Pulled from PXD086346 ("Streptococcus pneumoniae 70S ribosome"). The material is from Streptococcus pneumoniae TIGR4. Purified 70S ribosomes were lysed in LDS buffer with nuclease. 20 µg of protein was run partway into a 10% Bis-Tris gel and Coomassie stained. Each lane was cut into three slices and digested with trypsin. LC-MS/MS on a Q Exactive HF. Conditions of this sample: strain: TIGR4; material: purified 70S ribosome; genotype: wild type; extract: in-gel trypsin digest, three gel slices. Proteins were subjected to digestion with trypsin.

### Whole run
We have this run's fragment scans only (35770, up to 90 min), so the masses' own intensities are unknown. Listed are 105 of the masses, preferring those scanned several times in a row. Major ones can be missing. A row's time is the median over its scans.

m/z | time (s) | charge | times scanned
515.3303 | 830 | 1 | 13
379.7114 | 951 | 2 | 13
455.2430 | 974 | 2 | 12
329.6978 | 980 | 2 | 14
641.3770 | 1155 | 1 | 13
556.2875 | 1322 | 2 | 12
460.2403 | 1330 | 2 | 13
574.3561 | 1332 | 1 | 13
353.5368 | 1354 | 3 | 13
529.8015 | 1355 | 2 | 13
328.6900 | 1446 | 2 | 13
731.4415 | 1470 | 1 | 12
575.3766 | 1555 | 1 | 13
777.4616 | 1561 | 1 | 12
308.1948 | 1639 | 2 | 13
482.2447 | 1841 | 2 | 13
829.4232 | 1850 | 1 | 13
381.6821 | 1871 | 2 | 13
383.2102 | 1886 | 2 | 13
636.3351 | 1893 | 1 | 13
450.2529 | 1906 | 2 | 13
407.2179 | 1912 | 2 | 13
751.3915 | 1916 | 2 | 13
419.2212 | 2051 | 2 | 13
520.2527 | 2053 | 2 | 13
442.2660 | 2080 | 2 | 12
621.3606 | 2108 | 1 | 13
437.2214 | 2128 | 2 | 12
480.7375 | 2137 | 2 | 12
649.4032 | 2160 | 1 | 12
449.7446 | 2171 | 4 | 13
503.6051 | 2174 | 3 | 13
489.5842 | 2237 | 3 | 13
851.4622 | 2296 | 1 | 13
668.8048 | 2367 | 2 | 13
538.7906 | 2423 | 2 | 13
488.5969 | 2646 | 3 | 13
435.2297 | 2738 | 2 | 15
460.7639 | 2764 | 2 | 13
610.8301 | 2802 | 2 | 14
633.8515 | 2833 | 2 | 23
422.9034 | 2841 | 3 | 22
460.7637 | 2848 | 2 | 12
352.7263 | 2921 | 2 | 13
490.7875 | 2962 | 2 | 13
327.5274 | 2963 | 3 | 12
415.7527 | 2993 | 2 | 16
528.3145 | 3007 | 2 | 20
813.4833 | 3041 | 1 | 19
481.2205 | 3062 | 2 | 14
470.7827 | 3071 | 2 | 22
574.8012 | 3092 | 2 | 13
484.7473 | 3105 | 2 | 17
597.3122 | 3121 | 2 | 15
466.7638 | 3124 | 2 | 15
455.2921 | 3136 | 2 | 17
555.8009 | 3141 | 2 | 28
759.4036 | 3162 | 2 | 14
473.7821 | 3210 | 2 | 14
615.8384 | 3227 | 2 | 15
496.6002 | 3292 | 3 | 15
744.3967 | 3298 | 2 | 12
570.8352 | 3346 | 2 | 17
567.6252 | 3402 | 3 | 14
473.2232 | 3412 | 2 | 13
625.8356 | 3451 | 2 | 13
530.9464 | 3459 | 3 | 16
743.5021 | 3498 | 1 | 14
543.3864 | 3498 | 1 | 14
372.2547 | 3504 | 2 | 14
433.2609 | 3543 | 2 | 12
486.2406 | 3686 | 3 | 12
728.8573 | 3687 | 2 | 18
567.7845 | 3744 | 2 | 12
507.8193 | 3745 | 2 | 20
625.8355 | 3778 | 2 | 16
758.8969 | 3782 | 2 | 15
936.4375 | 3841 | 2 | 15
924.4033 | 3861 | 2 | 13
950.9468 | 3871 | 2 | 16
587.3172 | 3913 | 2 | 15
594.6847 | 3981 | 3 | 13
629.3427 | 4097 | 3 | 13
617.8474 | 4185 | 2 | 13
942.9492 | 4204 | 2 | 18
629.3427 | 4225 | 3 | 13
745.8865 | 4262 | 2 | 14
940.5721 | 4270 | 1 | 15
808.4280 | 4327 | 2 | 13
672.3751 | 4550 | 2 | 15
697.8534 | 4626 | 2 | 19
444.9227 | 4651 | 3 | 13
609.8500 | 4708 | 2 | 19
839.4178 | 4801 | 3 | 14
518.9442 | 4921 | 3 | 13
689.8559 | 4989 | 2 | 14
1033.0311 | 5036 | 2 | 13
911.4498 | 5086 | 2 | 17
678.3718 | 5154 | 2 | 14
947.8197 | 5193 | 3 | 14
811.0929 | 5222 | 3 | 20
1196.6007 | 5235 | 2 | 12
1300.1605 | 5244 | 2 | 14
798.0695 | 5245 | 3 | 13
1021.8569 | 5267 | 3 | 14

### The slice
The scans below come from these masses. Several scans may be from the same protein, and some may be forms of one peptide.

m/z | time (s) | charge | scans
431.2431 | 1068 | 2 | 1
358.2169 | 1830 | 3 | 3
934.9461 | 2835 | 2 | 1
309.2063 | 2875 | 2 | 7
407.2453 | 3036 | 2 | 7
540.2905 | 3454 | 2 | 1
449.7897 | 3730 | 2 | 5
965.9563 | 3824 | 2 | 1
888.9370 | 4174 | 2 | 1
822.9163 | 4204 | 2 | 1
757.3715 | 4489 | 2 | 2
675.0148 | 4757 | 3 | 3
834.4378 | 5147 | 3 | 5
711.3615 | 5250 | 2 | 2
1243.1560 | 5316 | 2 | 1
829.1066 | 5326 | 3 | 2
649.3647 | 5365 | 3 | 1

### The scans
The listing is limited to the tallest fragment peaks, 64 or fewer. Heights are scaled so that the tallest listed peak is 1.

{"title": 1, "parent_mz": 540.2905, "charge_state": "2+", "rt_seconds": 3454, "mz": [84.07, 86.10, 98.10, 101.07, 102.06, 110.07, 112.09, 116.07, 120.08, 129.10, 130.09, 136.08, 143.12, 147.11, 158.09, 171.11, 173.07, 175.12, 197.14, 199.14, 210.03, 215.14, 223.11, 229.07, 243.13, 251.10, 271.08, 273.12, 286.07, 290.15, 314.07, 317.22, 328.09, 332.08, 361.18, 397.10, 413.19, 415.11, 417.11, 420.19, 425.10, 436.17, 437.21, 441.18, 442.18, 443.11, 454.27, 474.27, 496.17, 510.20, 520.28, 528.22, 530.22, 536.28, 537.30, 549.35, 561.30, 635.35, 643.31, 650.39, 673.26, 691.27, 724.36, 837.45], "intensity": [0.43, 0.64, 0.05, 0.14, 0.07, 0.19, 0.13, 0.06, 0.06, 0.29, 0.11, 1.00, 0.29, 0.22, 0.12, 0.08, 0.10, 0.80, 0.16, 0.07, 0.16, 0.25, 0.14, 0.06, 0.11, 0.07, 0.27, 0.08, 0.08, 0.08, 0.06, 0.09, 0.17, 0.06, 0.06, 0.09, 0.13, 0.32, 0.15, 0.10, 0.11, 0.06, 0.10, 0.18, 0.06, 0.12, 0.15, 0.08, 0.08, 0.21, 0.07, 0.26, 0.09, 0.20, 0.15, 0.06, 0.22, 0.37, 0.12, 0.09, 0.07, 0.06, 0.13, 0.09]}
Fragment matches:
| m/z | ion |
|---|---|
| 175.12 | y1 +R |
| 361.18 | y3 +GE |
| 474.27 | y4 +I |
| 561.30 | y5 +S |
| 724.36 | y6 +Y |
| 837.45 | y7 +L |
| 243.13 | b2 +EL |
| 158.09 | y1-NH3 |
| 102.06 | a1 |
| 215.14 | a2 |
| 86.10 | L/I immonium |
| 112.09 | R-NH3 immonium |
| 136.08 | Y immonium |
Suggested sequence: ELLYSIGER
Assignment confidence: 0.50
Next best: ELIYSIGER (confidence 0.50)

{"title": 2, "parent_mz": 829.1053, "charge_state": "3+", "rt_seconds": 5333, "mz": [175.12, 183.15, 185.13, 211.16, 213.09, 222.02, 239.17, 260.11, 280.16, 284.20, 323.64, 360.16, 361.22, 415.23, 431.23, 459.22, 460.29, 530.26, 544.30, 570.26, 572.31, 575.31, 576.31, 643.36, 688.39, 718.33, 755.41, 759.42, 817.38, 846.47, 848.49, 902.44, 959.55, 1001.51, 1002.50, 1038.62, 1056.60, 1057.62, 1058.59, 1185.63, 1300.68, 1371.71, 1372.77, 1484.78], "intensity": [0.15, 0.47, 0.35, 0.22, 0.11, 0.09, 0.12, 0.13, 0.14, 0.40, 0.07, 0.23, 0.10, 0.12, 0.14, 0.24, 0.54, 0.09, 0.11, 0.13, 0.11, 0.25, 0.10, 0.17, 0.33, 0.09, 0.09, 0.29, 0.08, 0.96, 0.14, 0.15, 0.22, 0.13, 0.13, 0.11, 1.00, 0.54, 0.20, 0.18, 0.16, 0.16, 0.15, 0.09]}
Fragment matches:
| m/z | ion |
|---|---|
| 175.12 | y1 +R |
| 361.22 | y3 +SV |
| 460.29 | y4 +V |
| 575.31 | y5 +D |
| 688.39 | y6 +L |
| 759.42 | y7 +A |
| 846.47 | y8 +S |
| 959.55 | y9 +I |
| 1056.60 | y10 +P |
| 1371.71 | y13 +ADE |
| 1484.78 | y14 +I |
| 185.13 | b2 +AL |
| 284.20 | b3 +V |
| 902.44 | b8 |
| 1001.51 | b9 +V |
| 1185.63 | b11 +IA |
| 1300.68 | b12 +D |
| 415.23 | y8-NH3++ |
| 213.09 | int PD |
| 260.11 | int MQ |
| 360.16 | int PDF |
| 459.22 | int PDFV |
| 572.31 | int PDFVI |
Suggested sequence: ALVMQPDFVIADEPISALDVSVR
Assignment confidence: 0.99

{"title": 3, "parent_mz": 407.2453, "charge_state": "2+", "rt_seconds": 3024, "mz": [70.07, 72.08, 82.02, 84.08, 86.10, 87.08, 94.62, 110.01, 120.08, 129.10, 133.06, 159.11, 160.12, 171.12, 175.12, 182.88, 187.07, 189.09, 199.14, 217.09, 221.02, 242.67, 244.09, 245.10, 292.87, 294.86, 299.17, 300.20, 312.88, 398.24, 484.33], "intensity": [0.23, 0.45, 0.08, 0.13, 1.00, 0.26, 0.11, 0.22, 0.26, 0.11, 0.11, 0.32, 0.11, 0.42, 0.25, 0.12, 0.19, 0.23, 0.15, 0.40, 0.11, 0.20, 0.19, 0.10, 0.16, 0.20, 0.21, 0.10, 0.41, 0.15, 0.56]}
Fragment matches:
| m/z | ion |
|---|---|
| 175.12 | y1 +R |
| 484.33 | y4 +PLV |
| 242.67 | y4++ |
| 217.09 | b2 +TD |
| 189.09 | a2 |
| 398.24 | prec-H2O++ |
| 70.07 | P immonium |
| 72.08 | V immonium |
| 86.10 | L/I immonium |
Suggested sequence: TDLPLVR
Assignment confidence: 0.75
Next best: something unlisted (confidence 0.25)

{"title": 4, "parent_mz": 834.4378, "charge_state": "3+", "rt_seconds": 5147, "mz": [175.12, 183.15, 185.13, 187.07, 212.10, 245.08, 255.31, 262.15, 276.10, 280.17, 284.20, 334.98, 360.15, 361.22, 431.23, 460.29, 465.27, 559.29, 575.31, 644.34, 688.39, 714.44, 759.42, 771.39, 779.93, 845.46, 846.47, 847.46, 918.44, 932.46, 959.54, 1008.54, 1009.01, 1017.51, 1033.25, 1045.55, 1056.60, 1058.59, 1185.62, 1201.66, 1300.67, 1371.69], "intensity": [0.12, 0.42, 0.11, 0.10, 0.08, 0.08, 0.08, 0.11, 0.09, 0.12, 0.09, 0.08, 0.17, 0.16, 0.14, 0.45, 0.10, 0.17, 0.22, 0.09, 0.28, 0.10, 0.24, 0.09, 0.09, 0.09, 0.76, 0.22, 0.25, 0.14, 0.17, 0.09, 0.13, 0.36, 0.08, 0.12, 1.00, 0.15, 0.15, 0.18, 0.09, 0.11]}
Against scan 2, this peptide measures about 16.00 Da heavier. The peaks in common include that scan's y3, y4, y5, y6, y8, y9, y10 and y13. Shifted by that mass: scan 2's b8 to 918.44, b9 to 1017.51.
Fragment matches:
| m/z | ion |
|---|---|
| 175.12 | y1 +R |
| 361.22 | y3 +SV |
| 460.29 | y4 +V |
| 575.31 | y5 +D |
| 688.39 | y6 +L |
| 846.47 | y8 +SA |
| 959.54 | y9 +I |
| 1056.60 | y10 +P |
| 1300.67 | y12 +DE |
| 1371.69 | y13 +A |
| 185.13 | b2 +AL |
| 284.20 | b3 +V |
| 431.23 | b4 +M[Oxidation] |
| 559.29 | b5 +Q |
| 918.44 | b8 +PDF |
| 1017.51 | b9 +V |
| 187.07 | int AD |
| 245.08 | int DE |
| 276.10 | int M[Oxidation]Q |
| 360.15 | int PDF |
Suggested sequence: ALVM[Oxidation]QPDFVIADEPISALDVSVR
Assignment confidence: 0.99

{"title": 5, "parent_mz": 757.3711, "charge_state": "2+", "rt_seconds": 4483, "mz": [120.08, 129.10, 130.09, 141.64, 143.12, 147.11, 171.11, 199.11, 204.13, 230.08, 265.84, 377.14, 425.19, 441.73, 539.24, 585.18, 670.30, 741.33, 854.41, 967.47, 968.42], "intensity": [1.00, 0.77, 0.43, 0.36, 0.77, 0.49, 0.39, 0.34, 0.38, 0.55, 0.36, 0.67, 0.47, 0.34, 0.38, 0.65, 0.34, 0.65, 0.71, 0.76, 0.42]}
Fragment matches:
| m/z | ion |
|---|---|
| 147.11 | y1 +K |
| 741.33 | y6 |
| 854.41 | y7 +L |
| 171.11 | b2 +AV |
| 129.10 | y1-H2O |
| 130.09 | y1-NH3 |
| 143.12 | a2 |
| 230.08 | int ND |
| 120.08 | F immonium |
Suggested sequence: AVNDFILAMNYDK
Assignment confidence: 0.99

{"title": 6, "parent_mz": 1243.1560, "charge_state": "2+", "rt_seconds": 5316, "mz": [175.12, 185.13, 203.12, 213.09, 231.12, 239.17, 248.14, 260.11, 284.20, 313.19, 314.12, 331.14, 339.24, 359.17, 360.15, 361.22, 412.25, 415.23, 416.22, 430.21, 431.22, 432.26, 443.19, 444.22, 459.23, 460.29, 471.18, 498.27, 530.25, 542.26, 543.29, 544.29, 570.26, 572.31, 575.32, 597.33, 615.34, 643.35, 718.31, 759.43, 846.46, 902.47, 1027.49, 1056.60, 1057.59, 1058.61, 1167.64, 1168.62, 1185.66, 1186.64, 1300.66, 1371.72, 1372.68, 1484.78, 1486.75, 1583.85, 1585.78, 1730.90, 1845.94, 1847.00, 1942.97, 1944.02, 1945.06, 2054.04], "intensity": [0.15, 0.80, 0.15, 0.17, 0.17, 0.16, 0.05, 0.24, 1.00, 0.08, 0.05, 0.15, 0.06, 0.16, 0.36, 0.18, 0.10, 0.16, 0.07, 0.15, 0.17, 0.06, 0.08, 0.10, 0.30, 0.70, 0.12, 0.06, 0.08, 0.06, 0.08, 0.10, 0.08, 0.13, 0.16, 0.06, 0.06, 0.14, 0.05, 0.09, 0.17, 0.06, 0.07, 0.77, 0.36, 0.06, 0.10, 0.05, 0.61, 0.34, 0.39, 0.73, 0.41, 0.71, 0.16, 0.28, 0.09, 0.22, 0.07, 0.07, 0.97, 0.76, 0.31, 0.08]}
The same neutral mass as scan 2, at another charge and at about the same time. The peaks in common include that scan's y3, y4, y5, y7, y8, y10, y13 and y14.
Fragment matches:
| m/z | ion |
|---|---|
| 175.12 | y1 +R |
| 361.22 | y3 +SV |
| 460.29 | y4 +V |
| 575.32 | y5 +D |
| 759.43 | y7 +AL |
| 846.46 | y8 +S |
| 1056.60 | y10 +PI |
| 1185.66 | y11 +E |
| 1371.72 | y13 +AD |
| 1484.78 | y14 +I |
| 1583.85 | y15 +V |
| 1730.90 | y16 +F |
| 1845.94 | y17 +D |
| 1942.97 | y18 +P |
| 185.13 | b2 +AL |
| 284.20 | b3 +V |
| 415.23 | b4 +M |
| 543.29 | b5 +Q |
| 1300.66 | b12 |
| 2054.04 | y19-NH3 |
| 1167.64 | b11-H2O |
| 1168.62 | b11-NH3 |
| 203.12 | int VM-CO |
| 213.09 | int PD |
| 231.12 | int VM |
| 359.17 | int VMQ |
| 360.15 | int PDF |
| 572.31 | int PDFVI |
| 643.35 | int PDFVIA |
Suggested sequence: ALVMQPDFVIADEPISALDVSVR
Assignment confidence: 0.99

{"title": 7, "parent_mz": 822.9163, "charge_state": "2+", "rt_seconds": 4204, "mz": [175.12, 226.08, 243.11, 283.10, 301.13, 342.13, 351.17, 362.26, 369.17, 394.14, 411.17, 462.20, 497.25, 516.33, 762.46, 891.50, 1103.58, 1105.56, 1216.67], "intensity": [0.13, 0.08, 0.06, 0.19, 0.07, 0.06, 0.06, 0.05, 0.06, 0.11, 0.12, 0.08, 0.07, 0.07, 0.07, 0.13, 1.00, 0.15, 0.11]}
Fragment matches:
| m/z | ion |
|---|---|
| 175.12 | y1 +R |
| 762.46 | y6 |
| 891.50 | y7 +E |
| 1103.58 | y9 +PD |
| 1216.67 | y10 +L |
| 283.10 | b3-H2O |
| 411.17 | b4-H2O |
| 243.11 | int NQ |
Suggested sequence: EGNQLPDEFVVIER
Assignment confidence: 0.90

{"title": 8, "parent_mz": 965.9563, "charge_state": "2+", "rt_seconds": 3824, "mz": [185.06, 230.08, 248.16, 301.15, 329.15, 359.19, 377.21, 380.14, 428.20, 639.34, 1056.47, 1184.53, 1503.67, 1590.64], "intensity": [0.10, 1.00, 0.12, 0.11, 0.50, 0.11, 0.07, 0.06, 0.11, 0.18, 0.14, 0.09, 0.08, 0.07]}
Fragment matches:
| m/z | ion |
|---|---|
| 248.16 | y2 +TK |
| 377.21 | y3 +E |
| 639.34 | y5 +YV |
| 1056.47 | y9 |
| 1184.53 | y10 +Q |
| 1503.67 | y13 +ATF |
| 230.08 | b2 +DN |
| 329.15 | b3 +V |
| 359.19 | y3-H2O |
| 301.15 | a3 |
Suggested sequence: DNVVATFQNSTDYVETK
Assignment confidence: 0.99

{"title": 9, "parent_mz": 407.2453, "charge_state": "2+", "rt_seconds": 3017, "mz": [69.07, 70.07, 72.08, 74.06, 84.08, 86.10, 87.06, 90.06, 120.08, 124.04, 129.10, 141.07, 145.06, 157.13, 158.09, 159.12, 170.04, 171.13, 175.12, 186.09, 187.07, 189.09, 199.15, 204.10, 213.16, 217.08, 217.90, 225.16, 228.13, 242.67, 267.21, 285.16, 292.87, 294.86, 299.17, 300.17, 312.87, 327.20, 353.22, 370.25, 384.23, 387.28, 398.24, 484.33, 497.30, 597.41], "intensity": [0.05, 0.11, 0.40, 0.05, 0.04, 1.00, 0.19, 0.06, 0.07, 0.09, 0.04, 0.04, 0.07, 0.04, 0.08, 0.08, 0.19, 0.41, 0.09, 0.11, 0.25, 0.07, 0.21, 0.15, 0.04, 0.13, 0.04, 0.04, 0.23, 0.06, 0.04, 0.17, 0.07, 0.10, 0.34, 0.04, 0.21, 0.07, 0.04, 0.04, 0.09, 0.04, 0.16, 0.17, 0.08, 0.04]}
Fragment matches:
| m/z | ion |
|---|---|
| 175.12 | y1 +R |
| 387.28 | y3 +LV |
| 484.33 | y4 +P |
| 242.67 | y4++ |
| 597.41 | y5 +L |
| 217.08 | b2 +TD |
| 158.09 | y1-NH3 |
| 370.25 | y3-NH3 |
| 74.06 | a1 |
| 189.09 | a2 |
| 398.24 | prec-H2O++ |
| 70.07 | P immonium |
| 72.08 | V immonium |
| 86.10 | L/I immonium |
Suggested sequence: TDLPLVR
Assignment confidence: 0.85
Next best: something unlisted (confidence 0.15)

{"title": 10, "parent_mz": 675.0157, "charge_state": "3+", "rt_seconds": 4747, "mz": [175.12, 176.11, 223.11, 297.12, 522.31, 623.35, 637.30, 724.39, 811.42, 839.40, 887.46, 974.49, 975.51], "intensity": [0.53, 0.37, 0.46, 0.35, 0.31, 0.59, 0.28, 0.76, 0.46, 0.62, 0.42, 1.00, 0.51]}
Fragment matches:
| m/z | ion |
|---|---|
| 175.12 | y1 +R |
| 522.31 | y4 +SFL |
| 623.35 | y5 +T |
| 724.39 | y6 +T |
| 887.46 | y7 +Y |
| 974.49 | y8 +S |
| 839.40 | b8 |
Suggested sequence: FTADHPGLPISYTTSFLR
Assignment confidence: 0.90

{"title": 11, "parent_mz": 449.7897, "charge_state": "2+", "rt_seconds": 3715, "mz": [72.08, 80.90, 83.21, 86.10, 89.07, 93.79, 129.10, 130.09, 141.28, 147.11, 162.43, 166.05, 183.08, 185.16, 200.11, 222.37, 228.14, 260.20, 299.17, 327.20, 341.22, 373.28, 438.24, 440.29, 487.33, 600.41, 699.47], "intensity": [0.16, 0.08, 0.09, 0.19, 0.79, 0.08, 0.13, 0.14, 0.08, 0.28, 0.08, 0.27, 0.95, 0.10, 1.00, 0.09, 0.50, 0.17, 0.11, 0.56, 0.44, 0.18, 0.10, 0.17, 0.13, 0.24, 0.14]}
Fragment matches:
| m/z | ion |
|---|---|
| 147.11 | y1 +K |
| 260.20 | y2 +L |
| 373.28 | y3 +L |
| 487.33 | y4 +N |
| 600.41 | y5 +L |
| 699.47 | y6 +V |
| 200.11 | b2 +AQ |
| 299.17 | b3 +V |
| 129.10 | y1-H2O |
| 130.09 | y1-NH3 |
| 327.20 | int VLN |
| 440.29 | int VLNL |
| 72.08 | V immonium |
| 86.10 | L/I immonium |
Suggested sequence: AQVLNLLK
Assignment confidence: 0.99

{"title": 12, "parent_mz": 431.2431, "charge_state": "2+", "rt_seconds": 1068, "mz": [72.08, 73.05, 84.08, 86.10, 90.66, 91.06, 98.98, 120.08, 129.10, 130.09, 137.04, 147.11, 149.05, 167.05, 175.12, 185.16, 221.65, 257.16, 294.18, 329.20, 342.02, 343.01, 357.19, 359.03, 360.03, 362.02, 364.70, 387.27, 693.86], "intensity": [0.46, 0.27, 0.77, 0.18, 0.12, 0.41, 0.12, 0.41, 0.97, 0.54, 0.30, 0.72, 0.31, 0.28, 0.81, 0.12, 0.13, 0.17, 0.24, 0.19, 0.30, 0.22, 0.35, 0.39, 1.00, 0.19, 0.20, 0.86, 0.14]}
Fragment matches: no assignments
Suggested sequence: no peptide assigned

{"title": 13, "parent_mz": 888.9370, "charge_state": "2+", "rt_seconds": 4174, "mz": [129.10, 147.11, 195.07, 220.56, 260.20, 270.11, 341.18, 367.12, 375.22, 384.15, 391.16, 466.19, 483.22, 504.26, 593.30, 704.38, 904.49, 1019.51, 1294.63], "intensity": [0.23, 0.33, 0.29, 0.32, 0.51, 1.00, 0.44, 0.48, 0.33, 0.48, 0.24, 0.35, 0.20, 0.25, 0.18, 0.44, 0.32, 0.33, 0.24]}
Fragment matches:
| m/z | ion |
|---|---|
| 147.11 | y1 +K |
| 260.20 | y2 +L |
| 375.22 | y3 +D |
| 504.26 | y4 +E |
| 704.38 | y6 +TV |
| 904.49 | y8 +TV |
| 1019.51 | y9 +D |
| 1294.63 | y11 +FQ |
| 384.15 | b4 |
| 483.22 | b5 +V |
| 129.10 | y1-H2O |
| 195.07 | b2-NH3 |
| 367.12 | b4-NH3 |
| 466.19 | b5-NH3 |
| 270.11 | int PGD |
| 391.16 | int FQD |
Suggested sequence: NPGDVFQDTVTVEDLK
Assignment confidence: 0.99

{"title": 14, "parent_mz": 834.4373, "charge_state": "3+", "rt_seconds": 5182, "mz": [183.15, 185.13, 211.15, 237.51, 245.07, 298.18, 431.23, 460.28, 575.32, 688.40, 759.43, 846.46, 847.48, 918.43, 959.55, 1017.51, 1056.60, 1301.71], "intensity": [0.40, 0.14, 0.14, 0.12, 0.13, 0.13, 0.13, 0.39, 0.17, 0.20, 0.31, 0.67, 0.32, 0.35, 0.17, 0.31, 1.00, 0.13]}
The same precursor as scan 4. Recurring here: that scan's b4, b8, b9, y5, y6, y8, y9 and y10.
Fragment matches:
| m/z | ion |
|---|---|
| 460.28 | y4 |
| 575.32 | y5 +D |
| 688.40 | y6 +L |
| 759.43 | y7 +A |
| 846.46 | y8 +S |
| 959.55 | y9 +I |
| 1056.60 | y10 +P |
| 185.13 | b2 +AL |
| 431.23 | b4 +VM[Oxidation] |
| 918.43 | b8 |
| 1017.51 | b9 +V |
| 245.07 | int DE |
Suggested sequence: ALVM[Oxidation]QPDFVIADEPISALDVSVR
Assignment confidence: 0.99

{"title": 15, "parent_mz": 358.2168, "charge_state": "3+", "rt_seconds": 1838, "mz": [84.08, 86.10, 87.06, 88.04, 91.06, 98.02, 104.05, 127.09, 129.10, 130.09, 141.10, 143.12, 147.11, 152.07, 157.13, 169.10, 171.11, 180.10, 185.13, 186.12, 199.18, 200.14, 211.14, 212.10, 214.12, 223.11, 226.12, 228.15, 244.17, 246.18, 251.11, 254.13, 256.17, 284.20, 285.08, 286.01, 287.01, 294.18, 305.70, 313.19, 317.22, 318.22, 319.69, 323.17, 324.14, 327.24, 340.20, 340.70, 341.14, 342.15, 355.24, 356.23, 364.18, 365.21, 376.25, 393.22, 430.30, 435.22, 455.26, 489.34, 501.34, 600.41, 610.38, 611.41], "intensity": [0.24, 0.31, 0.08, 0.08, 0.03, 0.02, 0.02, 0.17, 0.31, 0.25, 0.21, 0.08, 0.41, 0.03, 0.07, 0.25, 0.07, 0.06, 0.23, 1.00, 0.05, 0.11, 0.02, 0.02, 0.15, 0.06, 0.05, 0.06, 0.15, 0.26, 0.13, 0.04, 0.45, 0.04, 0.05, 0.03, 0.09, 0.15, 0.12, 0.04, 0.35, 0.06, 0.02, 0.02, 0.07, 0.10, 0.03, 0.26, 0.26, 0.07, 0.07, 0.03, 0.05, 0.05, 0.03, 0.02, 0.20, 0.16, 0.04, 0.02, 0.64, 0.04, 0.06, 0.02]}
Fragment matches:
| m/z | ion |
|---|---|
| 147.11 | y1 +K |
| 317.22 | y3 +GI |
| 430.30 | y4 +L |
| 200.14 | b2 +KA |
| 129.10 | y1-H2O |
| 130.09 | y1-NH3 |
| 141.10 | b3-H2O++ |
| 455.26 | b9-NH3++ |
| 284.20 | int LGI |
| 86.10 | L/I immonium |
Suggested sequence: KAVSEQLGIK
Assignment confidence: 0.45
Next best: something unlisted (confidence 0.55)

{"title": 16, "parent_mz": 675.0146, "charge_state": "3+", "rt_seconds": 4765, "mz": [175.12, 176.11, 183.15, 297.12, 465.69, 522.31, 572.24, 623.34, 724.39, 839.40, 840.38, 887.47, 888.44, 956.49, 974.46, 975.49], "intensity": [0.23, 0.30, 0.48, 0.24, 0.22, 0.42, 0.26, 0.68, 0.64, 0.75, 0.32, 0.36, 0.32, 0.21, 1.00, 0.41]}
Same precursor as scan 10 and at about the same time. Shared peaks include scan 10's b8, y1, y4, y5, y6 and y7.
Fragment matches:
| m/z | ion |
|---|---|
| 175.12 | y1 +R |
| 522.31 | y4 +SFL |
| 623.34 | y5 +T |
| 724.39 | y6 +T |
| 887.47 | y7 +Y |
| 572.24 | b5 |
| 839.40 | b8 +PGL |
| 956.49 | y8-H2O |
Suggested sequence: FTADHPGLPISYTTSFLR
Assignment confidence: 0.90

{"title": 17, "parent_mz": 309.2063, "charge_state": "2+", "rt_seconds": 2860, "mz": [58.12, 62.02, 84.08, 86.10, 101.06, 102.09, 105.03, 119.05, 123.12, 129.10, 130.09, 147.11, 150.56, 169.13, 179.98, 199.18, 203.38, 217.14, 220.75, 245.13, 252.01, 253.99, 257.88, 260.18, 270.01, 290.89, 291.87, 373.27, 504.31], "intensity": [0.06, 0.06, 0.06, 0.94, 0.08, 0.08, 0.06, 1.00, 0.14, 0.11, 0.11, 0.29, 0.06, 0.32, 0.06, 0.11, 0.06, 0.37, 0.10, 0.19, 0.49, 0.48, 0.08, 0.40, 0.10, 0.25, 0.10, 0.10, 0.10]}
Fragment matches: no assignments
Suggested sequence: unidentified

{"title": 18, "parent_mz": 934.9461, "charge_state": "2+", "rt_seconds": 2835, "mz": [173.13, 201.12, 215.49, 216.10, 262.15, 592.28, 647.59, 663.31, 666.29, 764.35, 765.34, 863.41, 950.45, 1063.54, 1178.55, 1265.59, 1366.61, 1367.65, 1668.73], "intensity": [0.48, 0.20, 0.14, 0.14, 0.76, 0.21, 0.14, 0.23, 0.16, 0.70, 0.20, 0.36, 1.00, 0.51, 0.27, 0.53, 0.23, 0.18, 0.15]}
Fragment matches:
| m/z | ion |
|---|---|
| 262.15 | y2 +SR |
| 592.28 | y5 +TND |
| 663.31 | y6 +A |
| 764.35 | y7 +T |
| 863.41 | y8 +V |
| 950.45 | y9 +S |
| 1063.54 | y10 +I |
| 1178.55 | y11 +D |
| 1265.59 | y12 +S |
| 201.12 | b2 +SL |
| 173.13 | a2 |
Suggested sequence: SLSTNTSDISVTATNDSR
Assignment confidence: 0.99

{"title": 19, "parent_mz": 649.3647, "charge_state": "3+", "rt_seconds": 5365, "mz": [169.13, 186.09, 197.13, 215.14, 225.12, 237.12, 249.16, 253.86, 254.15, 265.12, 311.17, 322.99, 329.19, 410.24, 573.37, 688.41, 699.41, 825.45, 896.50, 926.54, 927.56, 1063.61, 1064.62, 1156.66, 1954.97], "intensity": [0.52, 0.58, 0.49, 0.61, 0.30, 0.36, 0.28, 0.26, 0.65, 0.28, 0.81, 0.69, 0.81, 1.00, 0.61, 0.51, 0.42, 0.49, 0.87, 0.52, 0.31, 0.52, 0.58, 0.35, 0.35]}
Fragment matches:
| m/z | ion |
|---|---|
| 573.37 | y5 |
| 688.41 | y6 +D |
| 825.45 | y7 +H |
| 896.50 | y8 +A |
| 1156.66 | y10 +FI |
| 225.12 | b2-H2O |
| 215.14 | a2 |
Suggested sequence: ELGLTYLFIAHDLSVVR
Assignment confidence: 0.90

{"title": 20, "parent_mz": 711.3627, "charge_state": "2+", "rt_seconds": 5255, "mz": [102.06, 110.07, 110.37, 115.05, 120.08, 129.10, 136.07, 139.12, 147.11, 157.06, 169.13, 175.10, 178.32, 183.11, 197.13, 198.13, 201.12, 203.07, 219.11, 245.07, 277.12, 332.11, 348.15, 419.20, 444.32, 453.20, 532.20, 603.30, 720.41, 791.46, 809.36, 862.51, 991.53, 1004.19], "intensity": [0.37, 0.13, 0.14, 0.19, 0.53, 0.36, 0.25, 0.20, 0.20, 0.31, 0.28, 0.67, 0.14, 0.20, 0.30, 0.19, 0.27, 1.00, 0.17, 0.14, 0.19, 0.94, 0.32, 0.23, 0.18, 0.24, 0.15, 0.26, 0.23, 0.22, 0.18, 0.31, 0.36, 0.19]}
Fragment matches:
| m/z | ion |
|---|---|
| 147.11 | y1 +K |
| 444.32 | y4 +ALI |
| 720.41 | y6 +FE |
| 791.46 | y7 +A |
| 862.51 | y8 +A |
| 991.53 | y9 +E |
| 203.07 | b2 +SD |
| 332.11 | b3 +E |
| 129.10 | y1-H2O |
| 348.15 | int AFE |
| 102.06 | E immonium |
| 120.08 | F immonium |
Suggested sequence: SDEVEAAFEALIK
Assignment confidence: 0.99

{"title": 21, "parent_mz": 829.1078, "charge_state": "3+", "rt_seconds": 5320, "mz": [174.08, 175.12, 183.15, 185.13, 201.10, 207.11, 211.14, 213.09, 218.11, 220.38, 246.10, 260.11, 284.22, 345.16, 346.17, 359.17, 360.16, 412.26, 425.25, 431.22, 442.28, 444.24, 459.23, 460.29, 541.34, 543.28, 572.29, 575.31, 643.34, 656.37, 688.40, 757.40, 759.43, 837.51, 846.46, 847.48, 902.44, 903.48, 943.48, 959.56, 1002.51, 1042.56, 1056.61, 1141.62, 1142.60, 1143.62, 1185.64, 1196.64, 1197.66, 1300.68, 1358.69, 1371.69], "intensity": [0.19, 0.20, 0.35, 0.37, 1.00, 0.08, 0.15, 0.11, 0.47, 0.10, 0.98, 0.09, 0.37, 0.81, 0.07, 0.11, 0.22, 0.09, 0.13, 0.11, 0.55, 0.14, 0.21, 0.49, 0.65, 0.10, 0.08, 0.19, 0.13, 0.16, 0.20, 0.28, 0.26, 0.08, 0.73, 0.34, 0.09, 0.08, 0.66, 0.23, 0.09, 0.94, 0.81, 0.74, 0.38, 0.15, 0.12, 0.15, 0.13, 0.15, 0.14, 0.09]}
The same neutral mass as scan 6, at another charge and at about the same time. Shared peaks include that scan's b12, y1, y4, y5, y7, y8 and y10.
Fragment matches:
| m/z | ion |
|---|---|
| 175.12 | y1 +R |
| 460.29 | y4 +VSV |
| 575.31 | y5 +D |
| 688.40 | y6 +L |
| 759.43 | y7 +A |
| 846.46 | y8 +S |
| 959.56 | y9 +I |
| 1056.61 | y10 +P |
| 1371.69 | y13 +ADE |
| 902.44 | b8 |
| 1185.64 | b11 +VIA |
| 1300.68 | b12 +D |
| 442.28 | y4-H2O |
| 1142.60 | y21-NH3++ |
| 359.17 | int VMQ |
| 360.16 | int PDF |
| 459.23 | int PDFV |
Suggested sequence: ALVMQPDFVIADEPISALDVSVR
Assignment confidence: 0.99

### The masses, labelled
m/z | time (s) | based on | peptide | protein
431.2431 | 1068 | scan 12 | not assigned | -
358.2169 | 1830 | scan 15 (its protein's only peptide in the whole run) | KAVSEQLGIK (only a guess) | Transcriptional regulator (A0A0T8BED4), if the peptide is right (rests on one peptide)
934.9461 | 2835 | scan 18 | SLSTNTSDISVTATNDSR | ply
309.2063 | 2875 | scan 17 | not assigned | -
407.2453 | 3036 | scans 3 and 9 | TDLPLVR | ply
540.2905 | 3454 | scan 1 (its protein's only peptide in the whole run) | ELLYSIGER (I or L uncertain) | ctsR (rests on one peptide)
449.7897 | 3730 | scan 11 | AQVLNLLK | amiF
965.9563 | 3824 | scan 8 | DNVVATFQNSTDYVETK | ply
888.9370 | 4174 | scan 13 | NPGDVFQDTVTVEDLK | ply
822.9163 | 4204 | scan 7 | EGNQLPDEFVVIER | ply
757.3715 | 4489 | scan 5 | AVNDFILAMNYDK | ply
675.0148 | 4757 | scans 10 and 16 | FTADHPGLPISYTTSFLR | ply
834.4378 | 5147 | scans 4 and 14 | ALVM[Oxidation]QPDFVIADEPISALDVSVR | amiF
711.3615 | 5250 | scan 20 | SDEVEAAFEALIK | ply
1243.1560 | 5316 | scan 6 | ALVMQPDFVIADEPISALDVSVR | amiF
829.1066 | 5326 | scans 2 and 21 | ALVMQPDFVIADEPISALDVSVR | amiF
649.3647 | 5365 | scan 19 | ELGLTYLFIAHDLSVVR | amiF

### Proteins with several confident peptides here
- Scans 2, 4, 6, 11, 14, 19 and 21: 3 peptides of Oligopeptide transport ATP-binding protein AmiF (amiF, P18766). These scans cover residues 164-194 and 199-215 of its 308 residues.
- Scans 5, 7, 8, 9, 10, 13, 16, 18 and 20: 8 peptides of Pneumolysin (ply, P0C2J9). These scans cover residues 5-17, 35-48, 52-69, 209-224, 256-268, 320-354 and 443-449 of its 471 residues. Scan 3 may belong here too.